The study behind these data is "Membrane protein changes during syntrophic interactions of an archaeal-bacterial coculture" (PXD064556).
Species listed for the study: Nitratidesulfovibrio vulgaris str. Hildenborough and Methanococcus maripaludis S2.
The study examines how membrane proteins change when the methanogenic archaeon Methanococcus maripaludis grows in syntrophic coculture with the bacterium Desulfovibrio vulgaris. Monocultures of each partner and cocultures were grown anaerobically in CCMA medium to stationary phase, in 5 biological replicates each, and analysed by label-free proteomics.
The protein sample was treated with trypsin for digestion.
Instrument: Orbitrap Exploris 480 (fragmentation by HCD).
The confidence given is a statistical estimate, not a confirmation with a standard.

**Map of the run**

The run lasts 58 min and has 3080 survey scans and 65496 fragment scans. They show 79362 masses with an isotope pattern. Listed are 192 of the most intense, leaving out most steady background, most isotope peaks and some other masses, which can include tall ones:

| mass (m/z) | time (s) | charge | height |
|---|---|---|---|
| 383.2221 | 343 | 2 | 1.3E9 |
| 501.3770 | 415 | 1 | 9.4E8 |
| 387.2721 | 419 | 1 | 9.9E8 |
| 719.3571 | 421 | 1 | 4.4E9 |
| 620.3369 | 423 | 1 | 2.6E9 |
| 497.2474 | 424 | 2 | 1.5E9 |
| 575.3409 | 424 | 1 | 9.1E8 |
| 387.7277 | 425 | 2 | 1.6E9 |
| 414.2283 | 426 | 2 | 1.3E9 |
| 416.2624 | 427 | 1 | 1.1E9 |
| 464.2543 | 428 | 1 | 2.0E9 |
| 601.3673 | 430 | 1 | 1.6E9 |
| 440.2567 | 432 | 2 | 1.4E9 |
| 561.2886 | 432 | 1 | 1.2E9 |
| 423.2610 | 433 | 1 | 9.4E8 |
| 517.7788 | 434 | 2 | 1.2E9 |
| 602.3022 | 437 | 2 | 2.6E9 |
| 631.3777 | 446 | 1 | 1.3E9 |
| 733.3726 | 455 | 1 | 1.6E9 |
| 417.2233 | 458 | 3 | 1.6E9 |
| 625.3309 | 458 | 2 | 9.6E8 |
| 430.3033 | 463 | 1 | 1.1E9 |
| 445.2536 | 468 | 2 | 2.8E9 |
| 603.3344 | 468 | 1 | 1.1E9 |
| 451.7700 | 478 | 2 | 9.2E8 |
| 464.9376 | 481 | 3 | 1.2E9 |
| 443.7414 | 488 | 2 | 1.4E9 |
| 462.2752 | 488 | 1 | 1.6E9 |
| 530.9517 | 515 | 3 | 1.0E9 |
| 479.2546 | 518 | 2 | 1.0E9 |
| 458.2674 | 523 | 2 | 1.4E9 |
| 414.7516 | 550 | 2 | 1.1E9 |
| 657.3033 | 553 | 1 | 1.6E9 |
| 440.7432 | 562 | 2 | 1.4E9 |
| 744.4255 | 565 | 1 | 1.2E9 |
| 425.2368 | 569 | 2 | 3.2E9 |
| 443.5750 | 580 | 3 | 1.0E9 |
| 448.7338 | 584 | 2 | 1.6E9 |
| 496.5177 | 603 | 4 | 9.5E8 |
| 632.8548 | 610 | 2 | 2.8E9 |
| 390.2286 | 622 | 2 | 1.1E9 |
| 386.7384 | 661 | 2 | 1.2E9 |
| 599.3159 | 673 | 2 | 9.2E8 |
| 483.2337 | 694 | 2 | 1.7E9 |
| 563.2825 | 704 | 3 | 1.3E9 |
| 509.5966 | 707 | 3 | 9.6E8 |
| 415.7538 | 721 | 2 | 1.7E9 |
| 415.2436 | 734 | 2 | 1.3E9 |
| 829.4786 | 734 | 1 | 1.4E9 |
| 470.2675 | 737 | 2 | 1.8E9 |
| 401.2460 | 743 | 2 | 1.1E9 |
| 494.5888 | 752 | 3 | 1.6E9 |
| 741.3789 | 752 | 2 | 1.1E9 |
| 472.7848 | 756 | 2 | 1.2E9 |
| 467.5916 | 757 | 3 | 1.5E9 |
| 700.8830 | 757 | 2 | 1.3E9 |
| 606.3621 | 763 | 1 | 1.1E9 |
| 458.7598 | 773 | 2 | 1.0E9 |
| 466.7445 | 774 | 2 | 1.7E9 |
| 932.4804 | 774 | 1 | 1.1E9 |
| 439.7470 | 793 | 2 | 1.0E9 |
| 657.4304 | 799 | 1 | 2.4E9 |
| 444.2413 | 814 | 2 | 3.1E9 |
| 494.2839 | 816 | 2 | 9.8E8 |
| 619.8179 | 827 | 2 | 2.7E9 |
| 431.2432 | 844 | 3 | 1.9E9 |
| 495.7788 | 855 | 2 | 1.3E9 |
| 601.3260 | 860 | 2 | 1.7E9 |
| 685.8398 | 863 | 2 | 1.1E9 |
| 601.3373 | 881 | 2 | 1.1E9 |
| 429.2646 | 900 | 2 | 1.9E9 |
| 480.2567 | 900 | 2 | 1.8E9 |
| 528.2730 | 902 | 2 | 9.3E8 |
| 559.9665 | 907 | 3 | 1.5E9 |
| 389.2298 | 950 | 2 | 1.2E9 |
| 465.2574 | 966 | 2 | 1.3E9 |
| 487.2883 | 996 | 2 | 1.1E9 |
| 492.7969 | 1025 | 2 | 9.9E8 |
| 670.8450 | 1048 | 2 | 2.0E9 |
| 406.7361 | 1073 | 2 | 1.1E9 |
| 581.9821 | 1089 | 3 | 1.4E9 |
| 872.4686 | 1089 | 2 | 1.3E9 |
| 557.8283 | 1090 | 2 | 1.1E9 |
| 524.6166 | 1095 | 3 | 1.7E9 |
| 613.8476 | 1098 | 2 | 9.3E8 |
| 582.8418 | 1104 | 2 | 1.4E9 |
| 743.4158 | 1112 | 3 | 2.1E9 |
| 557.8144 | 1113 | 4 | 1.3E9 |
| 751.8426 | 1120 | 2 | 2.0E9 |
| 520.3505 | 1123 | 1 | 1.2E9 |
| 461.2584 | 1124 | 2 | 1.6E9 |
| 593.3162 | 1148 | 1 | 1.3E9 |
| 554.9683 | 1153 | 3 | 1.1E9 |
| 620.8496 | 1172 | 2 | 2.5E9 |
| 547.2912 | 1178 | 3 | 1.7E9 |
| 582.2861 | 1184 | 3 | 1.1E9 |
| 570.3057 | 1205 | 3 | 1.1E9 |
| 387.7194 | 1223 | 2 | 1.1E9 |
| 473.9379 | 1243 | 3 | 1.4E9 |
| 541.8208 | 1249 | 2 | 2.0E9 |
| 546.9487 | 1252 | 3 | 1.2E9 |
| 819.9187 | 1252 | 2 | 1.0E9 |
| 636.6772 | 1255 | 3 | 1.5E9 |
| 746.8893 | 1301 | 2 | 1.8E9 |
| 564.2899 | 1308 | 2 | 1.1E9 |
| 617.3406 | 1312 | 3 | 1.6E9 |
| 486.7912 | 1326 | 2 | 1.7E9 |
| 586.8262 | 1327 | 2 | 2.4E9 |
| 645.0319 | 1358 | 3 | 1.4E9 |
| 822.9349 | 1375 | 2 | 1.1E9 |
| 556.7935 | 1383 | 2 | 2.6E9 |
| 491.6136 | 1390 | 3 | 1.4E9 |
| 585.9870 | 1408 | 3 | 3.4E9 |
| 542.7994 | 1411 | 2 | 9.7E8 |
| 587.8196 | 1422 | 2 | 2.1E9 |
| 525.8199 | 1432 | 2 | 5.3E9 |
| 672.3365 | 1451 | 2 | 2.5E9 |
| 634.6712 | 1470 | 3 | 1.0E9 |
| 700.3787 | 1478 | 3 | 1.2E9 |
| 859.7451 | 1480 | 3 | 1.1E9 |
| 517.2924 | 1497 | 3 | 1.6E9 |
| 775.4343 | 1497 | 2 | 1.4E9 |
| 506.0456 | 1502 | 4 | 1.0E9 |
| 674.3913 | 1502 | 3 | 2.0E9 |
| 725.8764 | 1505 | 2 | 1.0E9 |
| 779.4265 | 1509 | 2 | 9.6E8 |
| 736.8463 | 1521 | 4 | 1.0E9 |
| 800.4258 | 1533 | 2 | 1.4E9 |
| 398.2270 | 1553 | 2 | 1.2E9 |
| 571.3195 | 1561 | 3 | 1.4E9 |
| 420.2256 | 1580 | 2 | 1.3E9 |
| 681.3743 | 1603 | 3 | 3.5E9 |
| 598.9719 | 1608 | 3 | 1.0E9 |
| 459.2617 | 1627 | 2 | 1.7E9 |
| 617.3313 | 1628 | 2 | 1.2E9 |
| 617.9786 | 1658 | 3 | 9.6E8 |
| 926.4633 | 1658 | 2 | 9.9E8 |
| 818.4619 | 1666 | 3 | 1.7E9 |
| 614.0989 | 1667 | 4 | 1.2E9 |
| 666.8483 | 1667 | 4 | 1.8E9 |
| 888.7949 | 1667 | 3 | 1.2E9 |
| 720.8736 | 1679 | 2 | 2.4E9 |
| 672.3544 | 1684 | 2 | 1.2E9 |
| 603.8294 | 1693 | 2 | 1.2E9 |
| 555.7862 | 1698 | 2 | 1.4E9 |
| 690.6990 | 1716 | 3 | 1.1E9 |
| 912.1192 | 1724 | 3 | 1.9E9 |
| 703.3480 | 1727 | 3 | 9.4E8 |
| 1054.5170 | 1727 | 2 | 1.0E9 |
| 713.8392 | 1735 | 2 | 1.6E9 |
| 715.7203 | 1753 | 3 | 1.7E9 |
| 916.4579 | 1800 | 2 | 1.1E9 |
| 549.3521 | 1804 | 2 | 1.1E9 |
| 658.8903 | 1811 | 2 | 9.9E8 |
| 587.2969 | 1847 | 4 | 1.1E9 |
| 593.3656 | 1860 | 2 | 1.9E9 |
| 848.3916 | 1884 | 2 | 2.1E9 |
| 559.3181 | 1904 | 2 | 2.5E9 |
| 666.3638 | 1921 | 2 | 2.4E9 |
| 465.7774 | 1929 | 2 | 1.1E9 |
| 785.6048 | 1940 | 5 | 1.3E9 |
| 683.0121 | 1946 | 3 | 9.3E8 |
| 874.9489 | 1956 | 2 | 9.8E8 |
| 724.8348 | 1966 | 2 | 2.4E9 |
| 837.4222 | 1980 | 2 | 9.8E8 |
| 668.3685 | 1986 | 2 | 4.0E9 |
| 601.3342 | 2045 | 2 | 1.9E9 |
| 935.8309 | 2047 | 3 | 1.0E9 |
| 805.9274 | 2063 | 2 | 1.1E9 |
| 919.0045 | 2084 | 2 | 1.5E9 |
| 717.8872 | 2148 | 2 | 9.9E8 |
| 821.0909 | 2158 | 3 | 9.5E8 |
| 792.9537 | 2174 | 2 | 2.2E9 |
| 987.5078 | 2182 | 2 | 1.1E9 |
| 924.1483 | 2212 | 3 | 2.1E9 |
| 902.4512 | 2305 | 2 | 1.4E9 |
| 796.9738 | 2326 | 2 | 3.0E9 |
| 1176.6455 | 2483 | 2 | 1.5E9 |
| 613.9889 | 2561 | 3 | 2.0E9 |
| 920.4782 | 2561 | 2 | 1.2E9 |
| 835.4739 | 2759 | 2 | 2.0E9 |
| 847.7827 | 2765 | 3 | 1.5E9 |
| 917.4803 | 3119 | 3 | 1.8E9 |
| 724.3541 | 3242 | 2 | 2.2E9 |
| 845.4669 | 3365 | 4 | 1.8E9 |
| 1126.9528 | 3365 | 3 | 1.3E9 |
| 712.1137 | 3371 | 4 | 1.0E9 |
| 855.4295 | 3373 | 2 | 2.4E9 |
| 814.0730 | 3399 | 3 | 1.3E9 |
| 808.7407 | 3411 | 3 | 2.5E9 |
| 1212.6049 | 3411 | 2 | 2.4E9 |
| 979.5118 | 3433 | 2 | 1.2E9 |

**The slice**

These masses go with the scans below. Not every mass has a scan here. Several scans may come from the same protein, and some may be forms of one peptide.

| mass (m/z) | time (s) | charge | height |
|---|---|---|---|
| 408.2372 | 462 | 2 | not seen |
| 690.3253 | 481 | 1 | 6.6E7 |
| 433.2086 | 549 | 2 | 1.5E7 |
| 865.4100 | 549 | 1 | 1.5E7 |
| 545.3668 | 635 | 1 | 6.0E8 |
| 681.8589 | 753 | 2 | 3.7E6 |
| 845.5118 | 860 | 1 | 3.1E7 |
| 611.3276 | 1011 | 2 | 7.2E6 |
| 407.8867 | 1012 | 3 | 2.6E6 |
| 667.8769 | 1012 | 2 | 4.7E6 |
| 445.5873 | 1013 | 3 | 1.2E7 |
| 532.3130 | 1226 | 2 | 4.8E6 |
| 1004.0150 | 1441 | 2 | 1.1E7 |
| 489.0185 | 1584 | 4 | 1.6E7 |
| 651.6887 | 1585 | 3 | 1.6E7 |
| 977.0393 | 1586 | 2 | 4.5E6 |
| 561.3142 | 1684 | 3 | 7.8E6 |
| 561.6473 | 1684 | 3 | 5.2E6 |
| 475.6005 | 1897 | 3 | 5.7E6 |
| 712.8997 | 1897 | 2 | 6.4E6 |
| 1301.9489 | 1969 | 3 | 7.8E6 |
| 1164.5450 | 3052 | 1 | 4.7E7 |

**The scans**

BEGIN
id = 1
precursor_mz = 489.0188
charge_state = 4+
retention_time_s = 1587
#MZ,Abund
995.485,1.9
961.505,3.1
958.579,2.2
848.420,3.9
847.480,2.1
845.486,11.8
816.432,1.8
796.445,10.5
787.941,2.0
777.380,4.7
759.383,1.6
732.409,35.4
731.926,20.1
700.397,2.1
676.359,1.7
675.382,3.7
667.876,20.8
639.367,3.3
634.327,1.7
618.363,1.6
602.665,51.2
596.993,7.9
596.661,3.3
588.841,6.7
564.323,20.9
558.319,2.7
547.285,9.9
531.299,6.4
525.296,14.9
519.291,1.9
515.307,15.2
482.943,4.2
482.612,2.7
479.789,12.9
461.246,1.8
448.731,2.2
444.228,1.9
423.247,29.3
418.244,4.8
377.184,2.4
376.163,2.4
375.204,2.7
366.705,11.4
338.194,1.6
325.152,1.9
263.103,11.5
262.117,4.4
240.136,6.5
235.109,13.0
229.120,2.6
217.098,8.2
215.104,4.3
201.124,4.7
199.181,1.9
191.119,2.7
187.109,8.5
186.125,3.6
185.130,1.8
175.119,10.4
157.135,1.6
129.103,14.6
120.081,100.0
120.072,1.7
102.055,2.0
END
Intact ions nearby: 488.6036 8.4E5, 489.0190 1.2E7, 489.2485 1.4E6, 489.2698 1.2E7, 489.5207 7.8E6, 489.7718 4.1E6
Sequence: FDVEKGTFAILGKEKDR - confident, 99%
Source protein: Type 2 DNA topoisomerase 6 subunit A (top6A, A0A7J9P304)
Peak labels:
mz,ion
120.081,imm. F
602.665,y16+++
423.247,y7++
564.323,y15+++
667.876,y12++
731.926,y13++
515.307,y9++
235.109,a2
479.789,y8++
845.486,y7
263.103,b2
366.705,y6++
796.445,y14++
175.119,y1
547.285,y4
187.109,int DV-CO
588.841,y10++
531.299,y14+++
418.244,y3
777.380,b7
201.124,int VE-CO
215.104,int DV
675.382,y5
186.125,int KG
639.367,y11++
229.120,int VE
377.184,int GTFA
958.579,y8
102.055,imm. E
995.485,b9
185.130,int AI
157.135,int AI-CO
338.194,y5++

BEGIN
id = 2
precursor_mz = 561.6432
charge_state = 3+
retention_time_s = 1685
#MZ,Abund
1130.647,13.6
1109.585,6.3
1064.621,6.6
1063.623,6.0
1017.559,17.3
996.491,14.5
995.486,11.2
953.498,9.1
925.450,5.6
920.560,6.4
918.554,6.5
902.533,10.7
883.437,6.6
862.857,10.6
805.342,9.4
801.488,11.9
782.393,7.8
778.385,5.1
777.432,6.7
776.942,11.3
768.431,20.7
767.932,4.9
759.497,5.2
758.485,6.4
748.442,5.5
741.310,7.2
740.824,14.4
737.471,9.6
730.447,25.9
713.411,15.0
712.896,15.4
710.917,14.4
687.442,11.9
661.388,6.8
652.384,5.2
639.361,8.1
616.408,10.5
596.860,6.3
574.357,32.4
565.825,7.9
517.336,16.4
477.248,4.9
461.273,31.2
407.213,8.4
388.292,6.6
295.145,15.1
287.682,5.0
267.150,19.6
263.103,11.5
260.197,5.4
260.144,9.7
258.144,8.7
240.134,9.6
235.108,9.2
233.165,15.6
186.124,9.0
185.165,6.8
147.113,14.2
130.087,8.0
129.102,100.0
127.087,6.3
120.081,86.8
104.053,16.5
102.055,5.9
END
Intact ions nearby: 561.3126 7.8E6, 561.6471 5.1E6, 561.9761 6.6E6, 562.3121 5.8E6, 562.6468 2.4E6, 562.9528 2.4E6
Sequence: FDVEKGTFAILGKEK at M+1 - confident, 99%
Source protein: Type 2 DNA topoisomerase 6 subunit A (top6A, A0A7J9P304)
Peak labels:
mz,ion
129.102,y1-H2O
120.081,imm. F
574.357,y5
461.273,y4
768.431,y14++ 13C
996.491,b9 13C
147.113,y1
687.442,y6
263.103,b2
995.486,b9
235.108,a2
258.144,y2-H2O
130.087,y1-NH3
1064.621,y10 13C
758.485,y7
1063.623,y10
102.055,imm. E
287.682,y5++
767.932,y14++

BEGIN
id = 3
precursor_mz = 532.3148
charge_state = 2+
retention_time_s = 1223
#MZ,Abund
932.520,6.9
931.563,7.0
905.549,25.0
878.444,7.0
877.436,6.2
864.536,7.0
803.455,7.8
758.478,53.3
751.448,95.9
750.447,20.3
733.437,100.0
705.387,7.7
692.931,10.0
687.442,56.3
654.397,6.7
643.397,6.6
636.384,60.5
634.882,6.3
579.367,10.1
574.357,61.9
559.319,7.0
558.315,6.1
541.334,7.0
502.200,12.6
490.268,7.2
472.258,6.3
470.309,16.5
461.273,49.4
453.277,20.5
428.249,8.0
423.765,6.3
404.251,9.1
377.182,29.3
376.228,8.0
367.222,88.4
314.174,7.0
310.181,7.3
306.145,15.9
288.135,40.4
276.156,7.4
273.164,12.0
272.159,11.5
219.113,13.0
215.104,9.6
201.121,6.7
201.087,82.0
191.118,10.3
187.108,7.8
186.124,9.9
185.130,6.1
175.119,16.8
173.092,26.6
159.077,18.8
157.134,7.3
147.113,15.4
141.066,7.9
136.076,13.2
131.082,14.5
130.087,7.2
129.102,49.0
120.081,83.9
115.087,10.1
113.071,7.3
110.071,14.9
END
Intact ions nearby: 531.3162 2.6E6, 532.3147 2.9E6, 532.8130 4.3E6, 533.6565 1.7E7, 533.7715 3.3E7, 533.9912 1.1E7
Sequence: GTFAILGKEK - confident, 99%
Source protein: Type 2 DNA topoisomerase 6 subunit A (top6A, A0A7J9P304)
Peak labels:
mz,ion
120.081,imm. F
574.357,y5
687.442,y6
758.478,y7
461.273,y4
129.102,y1-H2O
288.135,b3-H2O
377.182,b4
905.549,y8
453.277,y8++
159.077,b2
306.145,b3
147.113,y1
131.082,a2
404.251,y3
428.249,int LGKE
141.066,b2-H2O
276.156,y2
490.268,b5
130.087,y1-NH3
472.258,b5-H2O

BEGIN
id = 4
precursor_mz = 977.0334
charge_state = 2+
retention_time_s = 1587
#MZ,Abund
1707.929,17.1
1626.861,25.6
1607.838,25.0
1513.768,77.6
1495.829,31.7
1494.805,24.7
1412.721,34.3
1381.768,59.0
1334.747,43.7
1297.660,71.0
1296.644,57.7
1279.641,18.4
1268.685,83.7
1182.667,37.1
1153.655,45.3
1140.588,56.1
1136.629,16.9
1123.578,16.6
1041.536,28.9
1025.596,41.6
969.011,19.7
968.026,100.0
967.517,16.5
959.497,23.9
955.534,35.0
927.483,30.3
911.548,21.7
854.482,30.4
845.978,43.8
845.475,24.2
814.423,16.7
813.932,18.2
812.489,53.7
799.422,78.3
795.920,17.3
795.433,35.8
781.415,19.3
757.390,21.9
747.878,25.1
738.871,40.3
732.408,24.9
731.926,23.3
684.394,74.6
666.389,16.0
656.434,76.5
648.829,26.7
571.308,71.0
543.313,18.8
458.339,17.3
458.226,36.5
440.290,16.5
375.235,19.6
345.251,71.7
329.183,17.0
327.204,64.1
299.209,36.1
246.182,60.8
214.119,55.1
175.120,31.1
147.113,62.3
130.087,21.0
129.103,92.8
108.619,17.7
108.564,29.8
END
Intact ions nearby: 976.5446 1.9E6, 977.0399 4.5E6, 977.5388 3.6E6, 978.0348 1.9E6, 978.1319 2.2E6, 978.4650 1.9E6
The same neutral mass as scan 1, at another charge and at about the same time. The peaks in common include that scan's y1, y7 and y13++.
Sequence: FDVEKGTFAILGKEKDR - probable, 90%
Source protein: Type 2 DNA topoisomerase 6 subunit A (top6A, A0A7J9P304)
Peak labels:
mz,ion
968.026,parent-H2O++
845.978,y15++
1334.747,y12
175.120,y1
732.408,y6
845.475,y7
731.926,y13++

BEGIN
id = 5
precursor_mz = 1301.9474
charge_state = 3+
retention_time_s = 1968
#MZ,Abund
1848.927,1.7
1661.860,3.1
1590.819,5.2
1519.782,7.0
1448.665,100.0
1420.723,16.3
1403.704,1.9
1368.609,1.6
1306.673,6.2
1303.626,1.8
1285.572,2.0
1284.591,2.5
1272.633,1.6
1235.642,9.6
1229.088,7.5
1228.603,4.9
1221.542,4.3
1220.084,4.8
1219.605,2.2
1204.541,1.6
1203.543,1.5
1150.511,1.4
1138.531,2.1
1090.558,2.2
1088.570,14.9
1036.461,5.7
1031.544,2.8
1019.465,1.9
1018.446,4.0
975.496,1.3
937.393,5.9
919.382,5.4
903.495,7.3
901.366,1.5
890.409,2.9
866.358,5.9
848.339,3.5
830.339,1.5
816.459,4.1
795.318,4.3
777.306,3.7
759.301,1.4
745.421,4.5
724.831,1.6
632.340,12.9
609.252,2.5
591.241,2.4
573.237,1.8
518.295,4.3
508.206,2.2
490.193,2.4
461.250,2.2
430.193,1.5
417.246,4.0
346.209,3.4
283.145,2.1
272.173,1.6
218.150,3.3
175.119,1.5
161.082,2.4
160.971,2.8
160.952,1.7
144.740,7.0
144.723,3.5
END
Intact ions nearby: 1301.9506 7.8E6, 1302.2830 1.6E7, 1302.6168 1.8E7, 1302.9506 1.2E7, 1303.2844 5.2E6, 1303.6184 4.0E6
Sequence: unknown

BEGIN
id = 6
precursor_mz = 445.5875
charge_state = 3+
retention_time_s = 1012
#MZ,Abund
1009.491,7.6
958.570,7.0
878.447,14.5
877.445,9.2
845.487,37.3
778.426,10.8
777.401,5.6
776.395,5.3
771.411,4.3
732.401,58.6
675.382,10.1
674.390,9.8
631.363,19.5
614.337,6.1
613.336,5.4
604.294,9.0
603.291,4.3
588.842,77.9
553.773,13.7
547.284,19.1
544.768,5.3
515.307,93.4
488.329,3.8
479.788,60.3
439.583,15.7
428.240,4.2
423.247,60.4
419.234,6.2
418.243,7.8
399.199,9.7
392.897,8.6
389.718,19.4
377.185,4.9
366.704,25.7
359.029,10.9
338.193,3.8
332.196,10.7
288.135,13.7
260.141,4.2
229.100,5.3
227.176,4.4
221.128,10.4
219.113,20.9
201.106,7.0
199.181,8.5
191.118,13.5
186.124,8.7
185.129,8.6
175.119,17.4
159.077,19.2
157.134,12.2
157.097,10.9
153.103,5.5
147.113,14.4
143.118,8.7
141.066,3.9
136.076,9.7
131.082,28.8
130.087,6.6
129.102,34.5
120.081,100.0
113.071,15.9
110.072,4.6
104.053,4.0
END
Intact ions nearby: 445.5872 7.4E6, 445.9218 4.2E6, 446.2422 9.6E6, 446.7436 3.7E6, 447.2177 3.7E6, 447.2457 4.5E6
Relative to scan 3, the neutral mass is about 271.13 Da heavier. Shared peaks include scan 3's b2 and b4. Moved by the same mass: scan 3's y1 to 418.243 (y3 here), y2 to 547.284 (y4 here), y3 to 675.382 (y5 here), y4 to 732.401 (y6 here), y5 to 845.487 (y7 here).
Sequence: GTFAILGKEKDR - confident, 99%
Source protein: Type 2 DNA topoisomerase 6 subunit A (top6A, A0A7J9P304)
Peak labels:
mz,ion
120.081,imm. F
515.307,y9++
588.842,y10++
423.247,y7++
479.788,y8++
732.401,y6
845.487,y7
131.082,a2
366.704,y6++
219.113,int FA
159.077,b2
547.284,y4
175.119,y1
439.583,parent-H2O+++
288.135,b3-H2O
191.118,int FA-CO
157.134,int AI-CO
332.196,int FAI
675.382,y5
186.124,int GK
185.129,int AI
392.897,y10+++
199.181,int IL-CO
418.243,y3
958.570,y8
377.185,b4
227.176,int IL
141.066,b2-H2O
338.193,y5++

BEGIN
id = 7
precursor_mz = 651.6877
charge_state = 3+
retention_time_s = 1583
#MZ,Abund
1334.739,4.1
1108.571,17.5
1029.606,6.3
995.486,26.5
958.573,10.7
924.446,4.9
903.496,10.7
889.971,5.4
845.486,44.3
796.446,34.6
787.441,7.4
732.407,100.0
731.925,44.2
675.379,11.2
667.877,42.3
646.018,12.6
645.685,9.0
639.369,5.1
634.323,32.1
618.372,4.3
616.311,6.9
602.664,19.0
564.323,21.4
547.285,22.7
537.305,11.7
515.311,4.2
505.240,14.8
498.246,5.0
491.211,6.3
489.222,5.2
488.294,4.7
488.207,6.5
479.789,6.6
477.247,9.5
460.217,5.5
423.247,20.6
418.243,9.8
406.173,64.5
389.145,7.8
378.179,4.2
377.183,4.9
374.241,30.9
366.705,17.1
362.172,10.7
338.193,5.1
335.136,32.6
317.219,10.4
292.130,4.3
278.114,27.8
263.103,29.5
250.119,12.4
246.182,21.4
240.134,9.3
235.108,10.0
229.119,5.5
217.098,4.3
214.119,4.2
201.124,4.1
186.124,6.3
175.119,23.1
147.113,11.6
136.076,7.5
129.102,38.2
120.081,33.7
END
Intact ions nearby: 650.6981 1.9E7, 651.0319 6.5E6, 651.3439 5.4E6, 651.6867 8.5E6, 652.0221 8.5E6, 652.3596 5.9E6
Same neutral mass as scan 1, in a different charge state and at about the same time. The peaks in common include that scan's y8++, y9++, y11++, y12++, y13++, y14++, y15+++ and y16+++.
Sequence: FDVEKGTFAILGKEKDR - confident, 99%
Source protein: Type 2 DNA topoisomerase 6 subunit A (top6A, A0A7J9P304)
Peak labels:
mz,ion
732.407,y6
845.486,y7
731.925,y13++
667.877,y12++
796.446,y14++
120.081,imm. F
263.103,b2
995.486,b9
175.119,y1
547.285,y4
564.323,y15+++
423.247,y7++
602.664,y16+++
1108.571,b10
366.705,y6++
646.018,parent-NH3+++
675.379,y5
903.496,y16++
362.172,b3
958.573,y8
235.108,a2
418.243,y3
645.685,parent-H2O+++
787.441,y14-H2O++
479.789,y8++
1029.606,y9
186.124,int KG
491.211,b4
229.119,int VE
889.971,b16++
639.369,y11++
338.193,y5++
498.246,b9++
377.183,int GTFA
924.446,b8
515.311,y9++
201.124,int VE-CO
1334.739,y12

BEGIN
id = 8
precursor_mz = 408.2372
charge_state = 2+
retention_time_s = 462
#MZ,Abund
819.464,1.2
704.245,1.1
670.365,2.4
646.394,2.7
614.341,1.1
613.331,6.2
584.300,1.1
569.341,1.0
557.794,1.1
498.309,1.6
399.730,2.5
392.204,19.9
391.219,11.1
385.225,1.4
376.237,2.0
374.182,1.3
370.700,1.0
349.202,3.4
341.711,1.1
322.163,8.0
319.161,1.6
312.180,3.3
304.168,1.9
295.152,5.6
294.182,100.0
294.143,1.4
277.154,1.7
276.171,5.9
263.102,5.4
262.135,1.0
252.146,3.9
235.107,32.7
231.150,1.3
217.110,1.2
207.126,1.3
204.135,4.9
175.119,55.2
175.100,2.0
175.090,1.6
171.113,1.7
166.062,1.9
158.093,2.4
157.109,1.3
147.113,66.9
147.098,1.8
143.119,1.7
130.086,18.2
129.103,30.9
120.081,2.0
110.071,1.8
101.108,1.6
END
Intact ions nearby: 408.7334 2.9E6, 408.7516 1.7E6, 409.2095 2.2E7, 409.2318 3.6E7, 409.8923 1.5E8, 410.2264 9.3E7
Sequence: none found

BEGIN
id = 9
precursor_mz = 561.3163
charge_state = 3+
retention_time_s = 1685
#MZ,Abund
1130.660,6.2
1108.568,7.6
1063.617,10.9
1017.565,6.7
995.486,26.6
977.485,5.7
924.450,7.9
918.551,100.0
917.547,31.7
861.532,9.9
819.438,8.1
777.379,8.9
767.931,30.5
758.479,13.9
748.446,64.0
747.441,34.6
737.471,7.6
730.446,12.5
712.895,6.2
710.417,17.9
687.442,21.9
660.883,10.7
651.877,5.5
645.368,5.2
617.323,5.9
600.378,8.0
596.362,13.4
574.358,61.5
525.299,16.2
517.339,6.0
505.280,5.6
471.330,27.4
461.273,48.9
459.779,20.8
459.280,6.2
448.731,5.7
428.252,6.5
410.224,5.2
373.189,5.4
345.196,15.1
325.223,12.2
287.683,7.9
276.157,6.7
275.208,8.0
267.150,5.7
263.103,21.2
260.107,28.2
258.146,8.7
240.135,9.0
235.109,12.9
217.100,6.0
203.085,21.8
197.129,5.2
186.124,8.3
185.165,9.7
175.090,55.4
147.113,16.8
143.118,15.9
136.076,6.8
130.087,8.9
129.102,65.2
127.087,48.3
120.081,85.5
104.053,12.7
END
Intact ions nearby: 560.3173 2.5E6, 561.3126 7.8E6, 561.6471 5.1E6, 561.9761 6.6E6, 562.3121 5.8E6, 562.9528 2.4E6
Against scan 7, the neutral mass is about 271.11 Da lighter. The peaks in common include scan 7's b2, b8, b9 and b10. Shifted by that mass, divided by the ion's charge: that scan's y7++ to 287.683 (y5++ here), y8 to 687.442 (y6 here), y9 to 758.479 (y7 here), y12 to 1063.617 (y10 here), y13++ to 596.362 (y11++ here).
Sequence: FDVEKGTFAILGKEK - probable, 90%
Source protein: Type 2 DNA topoisomerase 6 subunit A (top6A, A0A7J9P304)
Peak labels:
mz,ion
120.081,imm. F
129.102,y1-H2O
574.358,y5
461.273,y4
767.931,y14++
995.486,b9
687.442,y6
263.103,b2
710.417,y13++
147.113,y1
758.479,y7
596.362,y11++
235.109,a2
1063.617,y10
660.883,y12++
777.379,b7
130.087,y1-NH3
258.146,y2-H2O
287.683,y5++
924.450,b8
1108.568,b10
276.157,y2
428.252,int LGKE
977.485,b9-H2O
651.877,y12-H2O++

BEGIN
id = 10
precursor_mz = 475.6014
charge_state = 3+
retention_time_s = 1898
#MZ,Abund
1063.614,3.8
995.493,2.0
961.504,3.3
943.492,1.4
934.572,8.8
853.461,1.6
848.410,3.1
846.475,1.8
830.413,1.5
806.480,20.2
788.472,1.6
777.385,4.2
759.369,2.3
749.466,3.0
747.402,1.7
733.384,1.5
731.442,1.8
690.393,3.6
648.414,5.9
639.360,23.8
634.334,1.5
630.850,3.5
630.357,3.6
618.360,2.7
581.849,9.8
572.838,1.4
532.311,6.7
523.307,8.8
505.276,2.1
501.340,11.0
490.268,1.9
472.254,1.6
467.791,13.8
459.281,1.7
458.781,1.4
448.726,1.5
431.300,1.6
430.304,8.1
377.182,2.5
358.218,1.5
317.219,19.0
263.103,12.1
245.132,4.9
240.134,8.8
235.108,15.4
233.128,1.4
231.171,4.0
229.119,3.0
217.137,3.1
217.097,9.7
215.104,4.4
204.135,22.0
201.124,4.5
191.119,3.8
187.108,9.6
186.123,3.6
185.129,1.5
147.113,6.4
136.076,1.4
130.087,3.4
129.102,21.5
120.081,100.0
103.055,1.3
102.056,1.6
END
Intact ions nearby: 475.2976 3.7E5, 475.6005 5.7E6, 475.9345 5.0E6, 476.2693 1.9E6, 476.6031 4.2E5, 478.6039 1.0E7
Against scan 9, the neutral mass is about 257.14 Da lighter. Shared peaks include scan 9's b2, b7, b9 and y1. Moved by the same mass: scan 9's y4 to 204.135 (y2 here), y5 to 317.219 (y3 here), y6 to 430.304 (y4 here), y7 to 501.340 (y5 here), y10 to 806.480 (y8 here).
Sequence: FDVEKGTFAILGK - confident, 99%
Source protein: Type 2 DNA topoisomerase 6 subunit A (top6A, A0A7J9P304)
Peak labels:
mz,ion
120.081,imm. F
639.360,y12++
204.135,y2
129.102,y1-H2O
806.480,y8
317.219,y3
235.108,a2
467.791,y9++
263.103,b2
501.340,y5
581.849,y11++
187.108,y2-NH3
523.307,y10-H2O++
934.572,y9
430.304,y4
532.311,y10++
147.113,y1
648.414,y6
201.124,int VE-CO
215.104,int DV
777.385,b7
1063.614,y10
630.357,y12-H2O++
186.123,y2-H2O
630.850,y12-NH3++
130.087,y1-NH3
229.119,int VE
377.182,int GTFA
759.369,b7-H2O
995.493,b9
731.442,y7-H2O
459.281,y9-NH3++
102.056,imm. E
788.472,y8-H2O
185.129,int AI
572.838,y11-H2O++
458.781,y9-H2O++

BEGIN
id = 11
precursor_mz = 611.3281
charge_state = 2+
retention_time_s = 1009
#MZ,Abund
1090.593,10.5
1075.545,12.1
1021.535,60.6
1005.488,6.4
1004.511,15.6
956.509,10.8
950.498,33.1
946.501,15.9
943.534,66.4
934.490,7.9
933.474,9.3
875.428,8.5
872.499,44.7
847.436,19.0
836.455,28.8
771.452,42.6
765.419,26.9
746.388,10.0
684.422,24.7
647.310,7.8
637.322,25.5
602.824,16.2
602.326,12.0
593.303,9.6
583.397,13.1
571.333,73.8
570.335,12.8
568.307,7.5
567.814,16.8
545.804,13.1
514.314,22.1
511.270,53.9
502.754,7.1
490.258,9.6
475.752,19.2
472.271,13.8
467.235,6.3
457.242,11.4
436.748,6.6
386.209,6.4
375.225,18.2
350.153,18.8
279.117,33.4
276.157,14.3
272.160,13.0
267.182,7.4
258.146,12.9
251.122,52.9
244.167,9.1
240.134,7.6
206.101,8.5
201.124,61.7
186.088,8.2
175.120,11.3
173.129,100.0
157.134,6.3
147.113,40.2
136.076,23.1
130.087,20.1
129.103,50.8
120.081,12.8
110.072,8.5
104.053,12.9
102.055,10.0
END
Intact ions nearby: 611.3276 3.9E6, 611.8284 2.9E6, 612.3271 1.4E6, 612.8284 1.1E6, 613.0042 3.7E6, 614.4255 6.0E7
Sequence: SLANAKFDVEK - confident, 99%
Source protein: Type 2 DNA topoisomerase 6 subunit A (top6A, A0A7J9P304)
Peak labels:
mz,ion
173.129,a2
201.124,b2
1021.535,y9
511.270,y9++
129.103,y1-H2O
147.113,y1
950.498,y8
836.455,y7
765.419,y6
637.322,y5
130.087,y1-NH3
475.752,y8++
847.436,b8
375.225,y3
567.814,y10++
602.824,parent-H2O++ 13C
946.501,b9
1004.511,y9-NH3
276.157,y2
272.160,b3
258.146,y2-H2O
120.081,imm. F
1075.545,b10
602.326,parent-H2O++
457.242,b5
102.055,imm. E
933.474,y8-NH3
244.167,a3
186.088,int AN
568.307,b6-NH3
502.754,y9-NH3++
386.209,b4
467.235,y8-NH3++

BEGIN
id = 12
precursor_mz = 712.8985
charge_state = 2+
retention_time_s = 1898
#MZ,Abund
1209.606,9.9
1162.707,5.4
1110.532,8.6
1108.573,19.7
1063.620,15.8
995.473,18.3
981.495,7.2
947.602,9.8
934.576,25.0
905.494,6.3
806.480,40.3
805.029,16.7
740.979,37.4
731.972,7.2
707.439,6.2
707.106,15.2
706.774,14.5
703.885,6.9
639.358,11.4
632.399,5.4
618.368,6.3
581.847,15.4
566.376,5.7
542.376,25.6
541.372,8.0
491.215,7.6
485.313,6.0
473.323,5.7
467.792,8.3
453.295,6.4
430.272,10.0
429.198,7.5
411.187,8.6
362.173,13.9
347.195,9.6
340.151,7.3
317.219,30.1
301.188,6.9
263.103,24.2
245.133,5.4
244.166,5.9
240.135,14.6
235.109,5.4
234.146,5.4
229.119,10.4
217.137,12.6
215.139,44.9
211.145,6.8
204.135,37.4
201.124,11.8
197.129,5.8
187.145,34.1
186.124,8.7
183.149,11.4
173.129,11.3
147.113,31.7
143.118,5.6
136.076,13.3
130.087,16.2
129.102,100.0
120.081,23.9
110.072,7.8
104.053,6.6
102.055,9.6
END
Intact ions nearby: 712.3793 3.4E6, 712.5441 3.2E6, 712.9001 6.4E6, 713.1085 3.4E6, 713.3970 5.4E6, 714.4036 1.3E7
The same neutral mass as scan 10, at another charge and at about the same time. Shared peaks include that scan's y2, y3, y8, y9, y9++, y10, y11++ and y12++.
Sequence: FDVEKGTFAILGK - confident, 99%
Source protein: Type 2 DNA topoisomerase 6 subunit A (top6A, A0A7J9P304)
Peak labels:
mz,ion
129.102,y1-H2O
806.480,y8
204.135,y2
147.113,y1
317.219,y3
934.576,y9
263.103,b2
120.081,imm. F
1108.573,b10
130.087,y1-NH3
1063.620,y10
581.847,y11++
362.173,b3
639.358,y12++
102.055,imm. E
186.124,y2-H2O
467.792,y9++
491.215,b4
703.885,parent-H2O++
235.109,a2

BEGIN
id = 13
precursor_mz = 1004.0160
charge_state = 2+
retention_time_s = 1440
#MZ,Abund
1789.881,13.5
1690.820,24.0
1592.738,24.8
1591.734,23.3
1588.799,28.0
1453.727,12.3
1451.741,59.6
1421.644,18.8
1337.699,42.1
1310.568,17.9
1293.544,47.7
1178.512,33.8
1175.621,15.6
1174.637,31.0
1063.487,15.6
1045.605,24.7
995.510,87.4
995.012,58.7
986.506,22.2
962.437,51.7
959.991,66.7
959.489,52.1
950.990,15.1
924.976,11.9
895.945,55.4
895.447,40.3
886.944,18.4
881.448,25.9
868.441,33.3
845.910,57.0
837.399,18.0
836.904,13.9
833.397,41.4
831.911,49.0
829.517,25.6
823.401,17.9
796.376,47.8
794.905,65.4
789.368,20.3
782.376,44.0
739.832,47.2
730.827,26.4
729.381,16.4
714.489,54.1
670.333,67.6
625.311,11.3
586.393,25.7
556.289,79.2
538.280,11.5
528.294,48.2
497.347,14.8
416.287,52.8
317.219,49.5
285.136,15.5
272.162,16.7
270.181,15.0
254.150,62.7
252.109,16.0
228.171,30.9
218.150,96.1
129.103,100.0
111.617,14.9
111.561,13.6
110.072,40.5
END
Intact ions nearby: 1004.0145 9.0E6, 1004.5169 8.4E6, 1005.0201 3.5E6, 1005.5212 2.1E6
Sequence: unknown

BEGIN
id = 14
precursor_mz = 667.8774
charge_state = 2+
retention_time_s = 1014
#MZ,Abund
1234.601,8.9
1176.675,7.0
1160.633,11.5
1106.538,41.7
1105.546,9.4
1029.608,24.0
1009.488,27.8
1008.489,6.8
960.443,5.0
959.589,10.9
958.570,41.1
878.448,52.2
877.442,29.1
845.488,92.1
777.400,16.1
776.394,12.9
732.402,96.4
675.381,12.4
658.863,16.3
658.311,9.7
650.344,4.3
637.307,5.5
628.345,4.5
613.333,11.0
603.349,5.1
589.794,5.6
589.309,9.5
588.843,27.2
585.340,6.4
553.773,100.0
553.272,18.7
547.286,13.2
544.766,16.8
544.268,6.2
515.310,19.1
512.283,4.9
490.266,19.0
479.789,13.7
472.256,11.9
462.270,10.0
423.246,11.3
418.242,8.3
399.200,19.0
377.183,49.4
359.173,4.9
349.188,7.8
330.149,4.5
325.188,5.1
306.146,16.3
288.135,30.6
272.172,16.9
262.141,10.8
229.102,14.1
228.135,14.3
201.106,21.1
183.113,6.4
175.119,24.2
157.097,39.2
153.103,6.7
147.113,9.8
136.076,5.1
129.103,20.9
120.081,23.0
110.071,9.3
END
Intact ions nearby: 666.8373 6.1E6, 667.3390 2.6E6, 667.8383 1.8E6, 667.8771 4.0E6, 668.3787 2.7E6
Same neutral mass as scan 6, at another charge and at about the same time. Recurring here: that scan's y5, y6, y7, y7++, y8, y8++, y9++ and y10++.
Sequence: GTFAILGKEKDR - confident, 99%
Source protein: Type 2 DNA topoisomerase 6 subunit A (top6A, A0A7J9P304)
Peak labels:
mz,ion
732.402,y6
845.488,y7
377.183,b4
958.570,y8
288.135,b3-H2O
588.843,y10++
175.119,y1
1029.608,y9
120.081,imm. F
515.310,y9++
490.266,b5
306.146,b3
479.789,y8++
547.286,y4
675.381,y5
472.256,b5-H2O
1160.633,b11
423.246,y7++
462.270,a5
418.242,y3
349.188,a4
1176.675,y10
585.340,b6-H2O
603.349,b6
359.173,b4-H2O

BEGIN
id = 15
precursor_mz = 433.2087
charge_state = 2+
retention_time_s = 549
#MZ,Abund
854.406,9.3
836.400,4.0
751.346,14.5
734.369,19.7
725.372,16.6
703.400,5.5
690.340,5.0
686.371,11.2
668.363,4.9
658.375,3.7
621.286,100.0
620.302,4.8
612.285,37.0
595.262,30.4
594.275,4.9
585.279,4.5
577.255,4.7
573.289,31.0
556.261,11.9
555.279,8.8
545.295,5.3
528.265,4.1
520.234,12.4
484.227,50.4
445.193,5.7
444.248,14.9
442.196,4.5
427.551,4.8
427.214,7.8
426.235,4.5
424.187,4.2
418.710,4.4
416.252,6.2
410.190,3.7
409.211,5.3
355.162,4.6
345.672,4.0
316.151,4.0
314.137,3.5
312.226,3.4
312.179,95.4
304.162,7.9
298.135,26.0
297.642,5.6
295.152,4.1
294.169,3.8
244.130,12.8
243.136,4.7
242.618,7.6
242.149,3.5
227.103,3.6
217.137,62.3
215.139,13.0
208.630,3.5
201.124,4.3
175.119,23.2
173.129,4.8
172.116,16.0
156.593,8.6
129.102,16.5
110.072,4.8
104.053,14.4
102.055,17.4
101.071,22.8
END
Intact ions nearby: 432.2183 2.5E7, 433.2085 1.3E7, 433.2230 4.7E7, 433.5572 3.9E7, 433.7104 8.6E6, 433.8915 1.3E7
Sequence: MITSEER - probable, 85%
Source protein: Type 2 DNA topoisomerase 6 subunit A (top6A, A0A7J9P304)
Peak labels:
mz,ion
621.286,y5
217.137,a2
175.119,y1
734.369,y6
102.055,imm. E
104.053,imm. M
520.234,y4
304.162,y2
Another precursor seems to contribute: KDSIELQGDHR [z=3] - b2 244.130, y2 312.179, b4 444.248, y4 484.227, b5 573.289, y5 612.285, b6 686.371, y6 725.372

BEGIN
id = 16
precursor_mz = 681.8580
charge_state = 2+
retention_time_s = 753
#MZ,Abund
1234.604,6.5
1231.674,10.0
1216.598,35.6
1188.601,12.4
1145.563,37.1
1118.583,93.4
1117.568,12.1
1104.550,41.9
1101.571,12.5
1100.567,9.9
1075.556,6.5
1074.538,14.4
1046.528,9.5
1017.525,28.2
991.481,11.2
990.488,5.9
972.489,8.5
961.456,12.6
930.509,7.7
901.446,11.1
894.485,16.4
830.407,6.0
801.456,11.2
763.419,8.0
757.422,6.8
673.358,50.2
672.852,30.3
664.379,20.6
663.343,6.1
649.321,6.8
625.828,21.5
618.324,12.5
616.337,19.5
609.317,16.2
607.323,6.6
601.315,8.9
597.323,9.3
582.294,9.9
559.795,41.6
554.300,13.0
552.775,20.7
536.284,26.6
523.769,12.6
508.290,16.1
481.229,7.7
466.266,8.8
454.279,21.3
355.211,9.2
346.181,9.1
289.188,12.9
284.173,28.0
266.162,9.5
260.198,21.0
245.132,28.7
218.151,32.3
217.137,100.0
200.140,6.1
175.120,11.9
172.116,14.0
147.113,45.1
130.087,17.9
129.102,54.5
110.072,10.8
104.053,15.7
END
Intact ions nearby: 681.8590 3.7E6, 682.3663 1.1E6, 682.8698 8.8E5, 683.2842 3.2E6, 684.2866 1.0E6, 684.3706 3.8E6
Relative to scan 15, this peptide measures about 497.30 Da heavier. Moved by the same mass: scan 15's y2 to 801.456 (y7 here), y4 to 1017.525 (y9 here), y5 to 1118.583 (y10 here), y6 to 1231.674 (y11 here).
Sequence: MITSEERNLAAK - confident, 99%
Source protein: Type 2 DNA topoisomerase 6 subunit A (top6A, A0A7J9P304)
Peak labels:
mz,ion
217.137,a2
1118.583,y10
129.102,y1-H2O
147.113,y1
559.795,y10++
1145.563,b10
1216.598,b11
218.151,y2
672.852,parent-H2O++
245.132,b2
1017.525,y9
616.337,y11++
130.087,y1-NH3
104.053,imm. M
1074.538,b9
289.188,y3
961.456,b8
1101.571,y10-NH3
1188.601,a11
1117.568,a10
801.456,y7
1231.674,y11
1100.567,y10-H2O
1046.528,a9
346.181,b3
481.229,b8++
930.509,y8
607.323,y11-H2O++
200.140,y2-H2O
Another precursor seems to contribute: IGGELHRPEDLK [z=2] - y2 260.198, y6 757.422, b7 763.419, y7 894.485, b10 1104.550

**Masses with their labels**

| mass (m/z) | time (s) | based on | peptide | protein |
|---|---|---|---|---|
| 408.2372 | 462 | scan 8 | no label | - |
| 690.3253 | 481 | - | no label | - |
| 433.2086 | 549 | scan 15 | MITSEER | top6A |
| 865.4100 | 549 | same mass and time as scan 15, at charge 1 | MITSEER | top6A |
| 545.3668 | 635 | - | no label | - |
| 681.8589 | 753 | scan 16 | MITSEERNLAAK | top6A |
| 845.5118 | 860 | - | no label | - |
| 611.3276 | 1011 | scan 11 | SLANAKFDVEK | top6A |
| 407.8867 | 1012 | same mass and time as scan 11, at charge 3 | SLANAKFDVEK | top6A |
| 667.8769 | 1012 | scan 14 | GTFAILGKEKDR | top6A |
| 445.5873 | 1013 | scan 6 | GTFAILGKEKDR | top6A |
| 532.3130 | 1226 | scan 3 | GTFAILGKEK | top6A |
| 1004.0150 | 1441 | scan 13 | no label | - |
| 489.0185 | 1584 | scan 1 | FDVEKGTFAILGKEKDR | top6A |
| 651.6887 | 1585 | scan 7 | FDVEKGTFAILGKEKDR | top6A |
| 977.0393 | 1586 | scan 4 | FDVEKGTFAILGKEKDR | top6A |
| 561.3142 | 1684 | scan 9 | FDVEKGTFAILGKEK | top6A |
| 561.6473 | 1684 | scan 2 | FDVEKGTFAILGKEK at M+1 | top6A |
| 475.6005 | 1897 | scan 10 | FDVEKGTFAILGK | top6A |
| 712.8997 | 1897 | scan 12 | FDVEKGTFAILGK | top6A |
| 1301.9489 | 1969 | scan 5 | no label | - |
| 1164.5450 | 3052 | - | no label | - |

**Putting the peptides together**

- Scans 1, 2, 3, 4, 6, 7, 9, 10, 11, 12, 14, 15 and 16: 8 peptides of Type 2 DNA topoisomerase 6 subunit A (top6A, A0A7J9P304). These scans cover residues 1-12 and 39-61 of its 365 residues.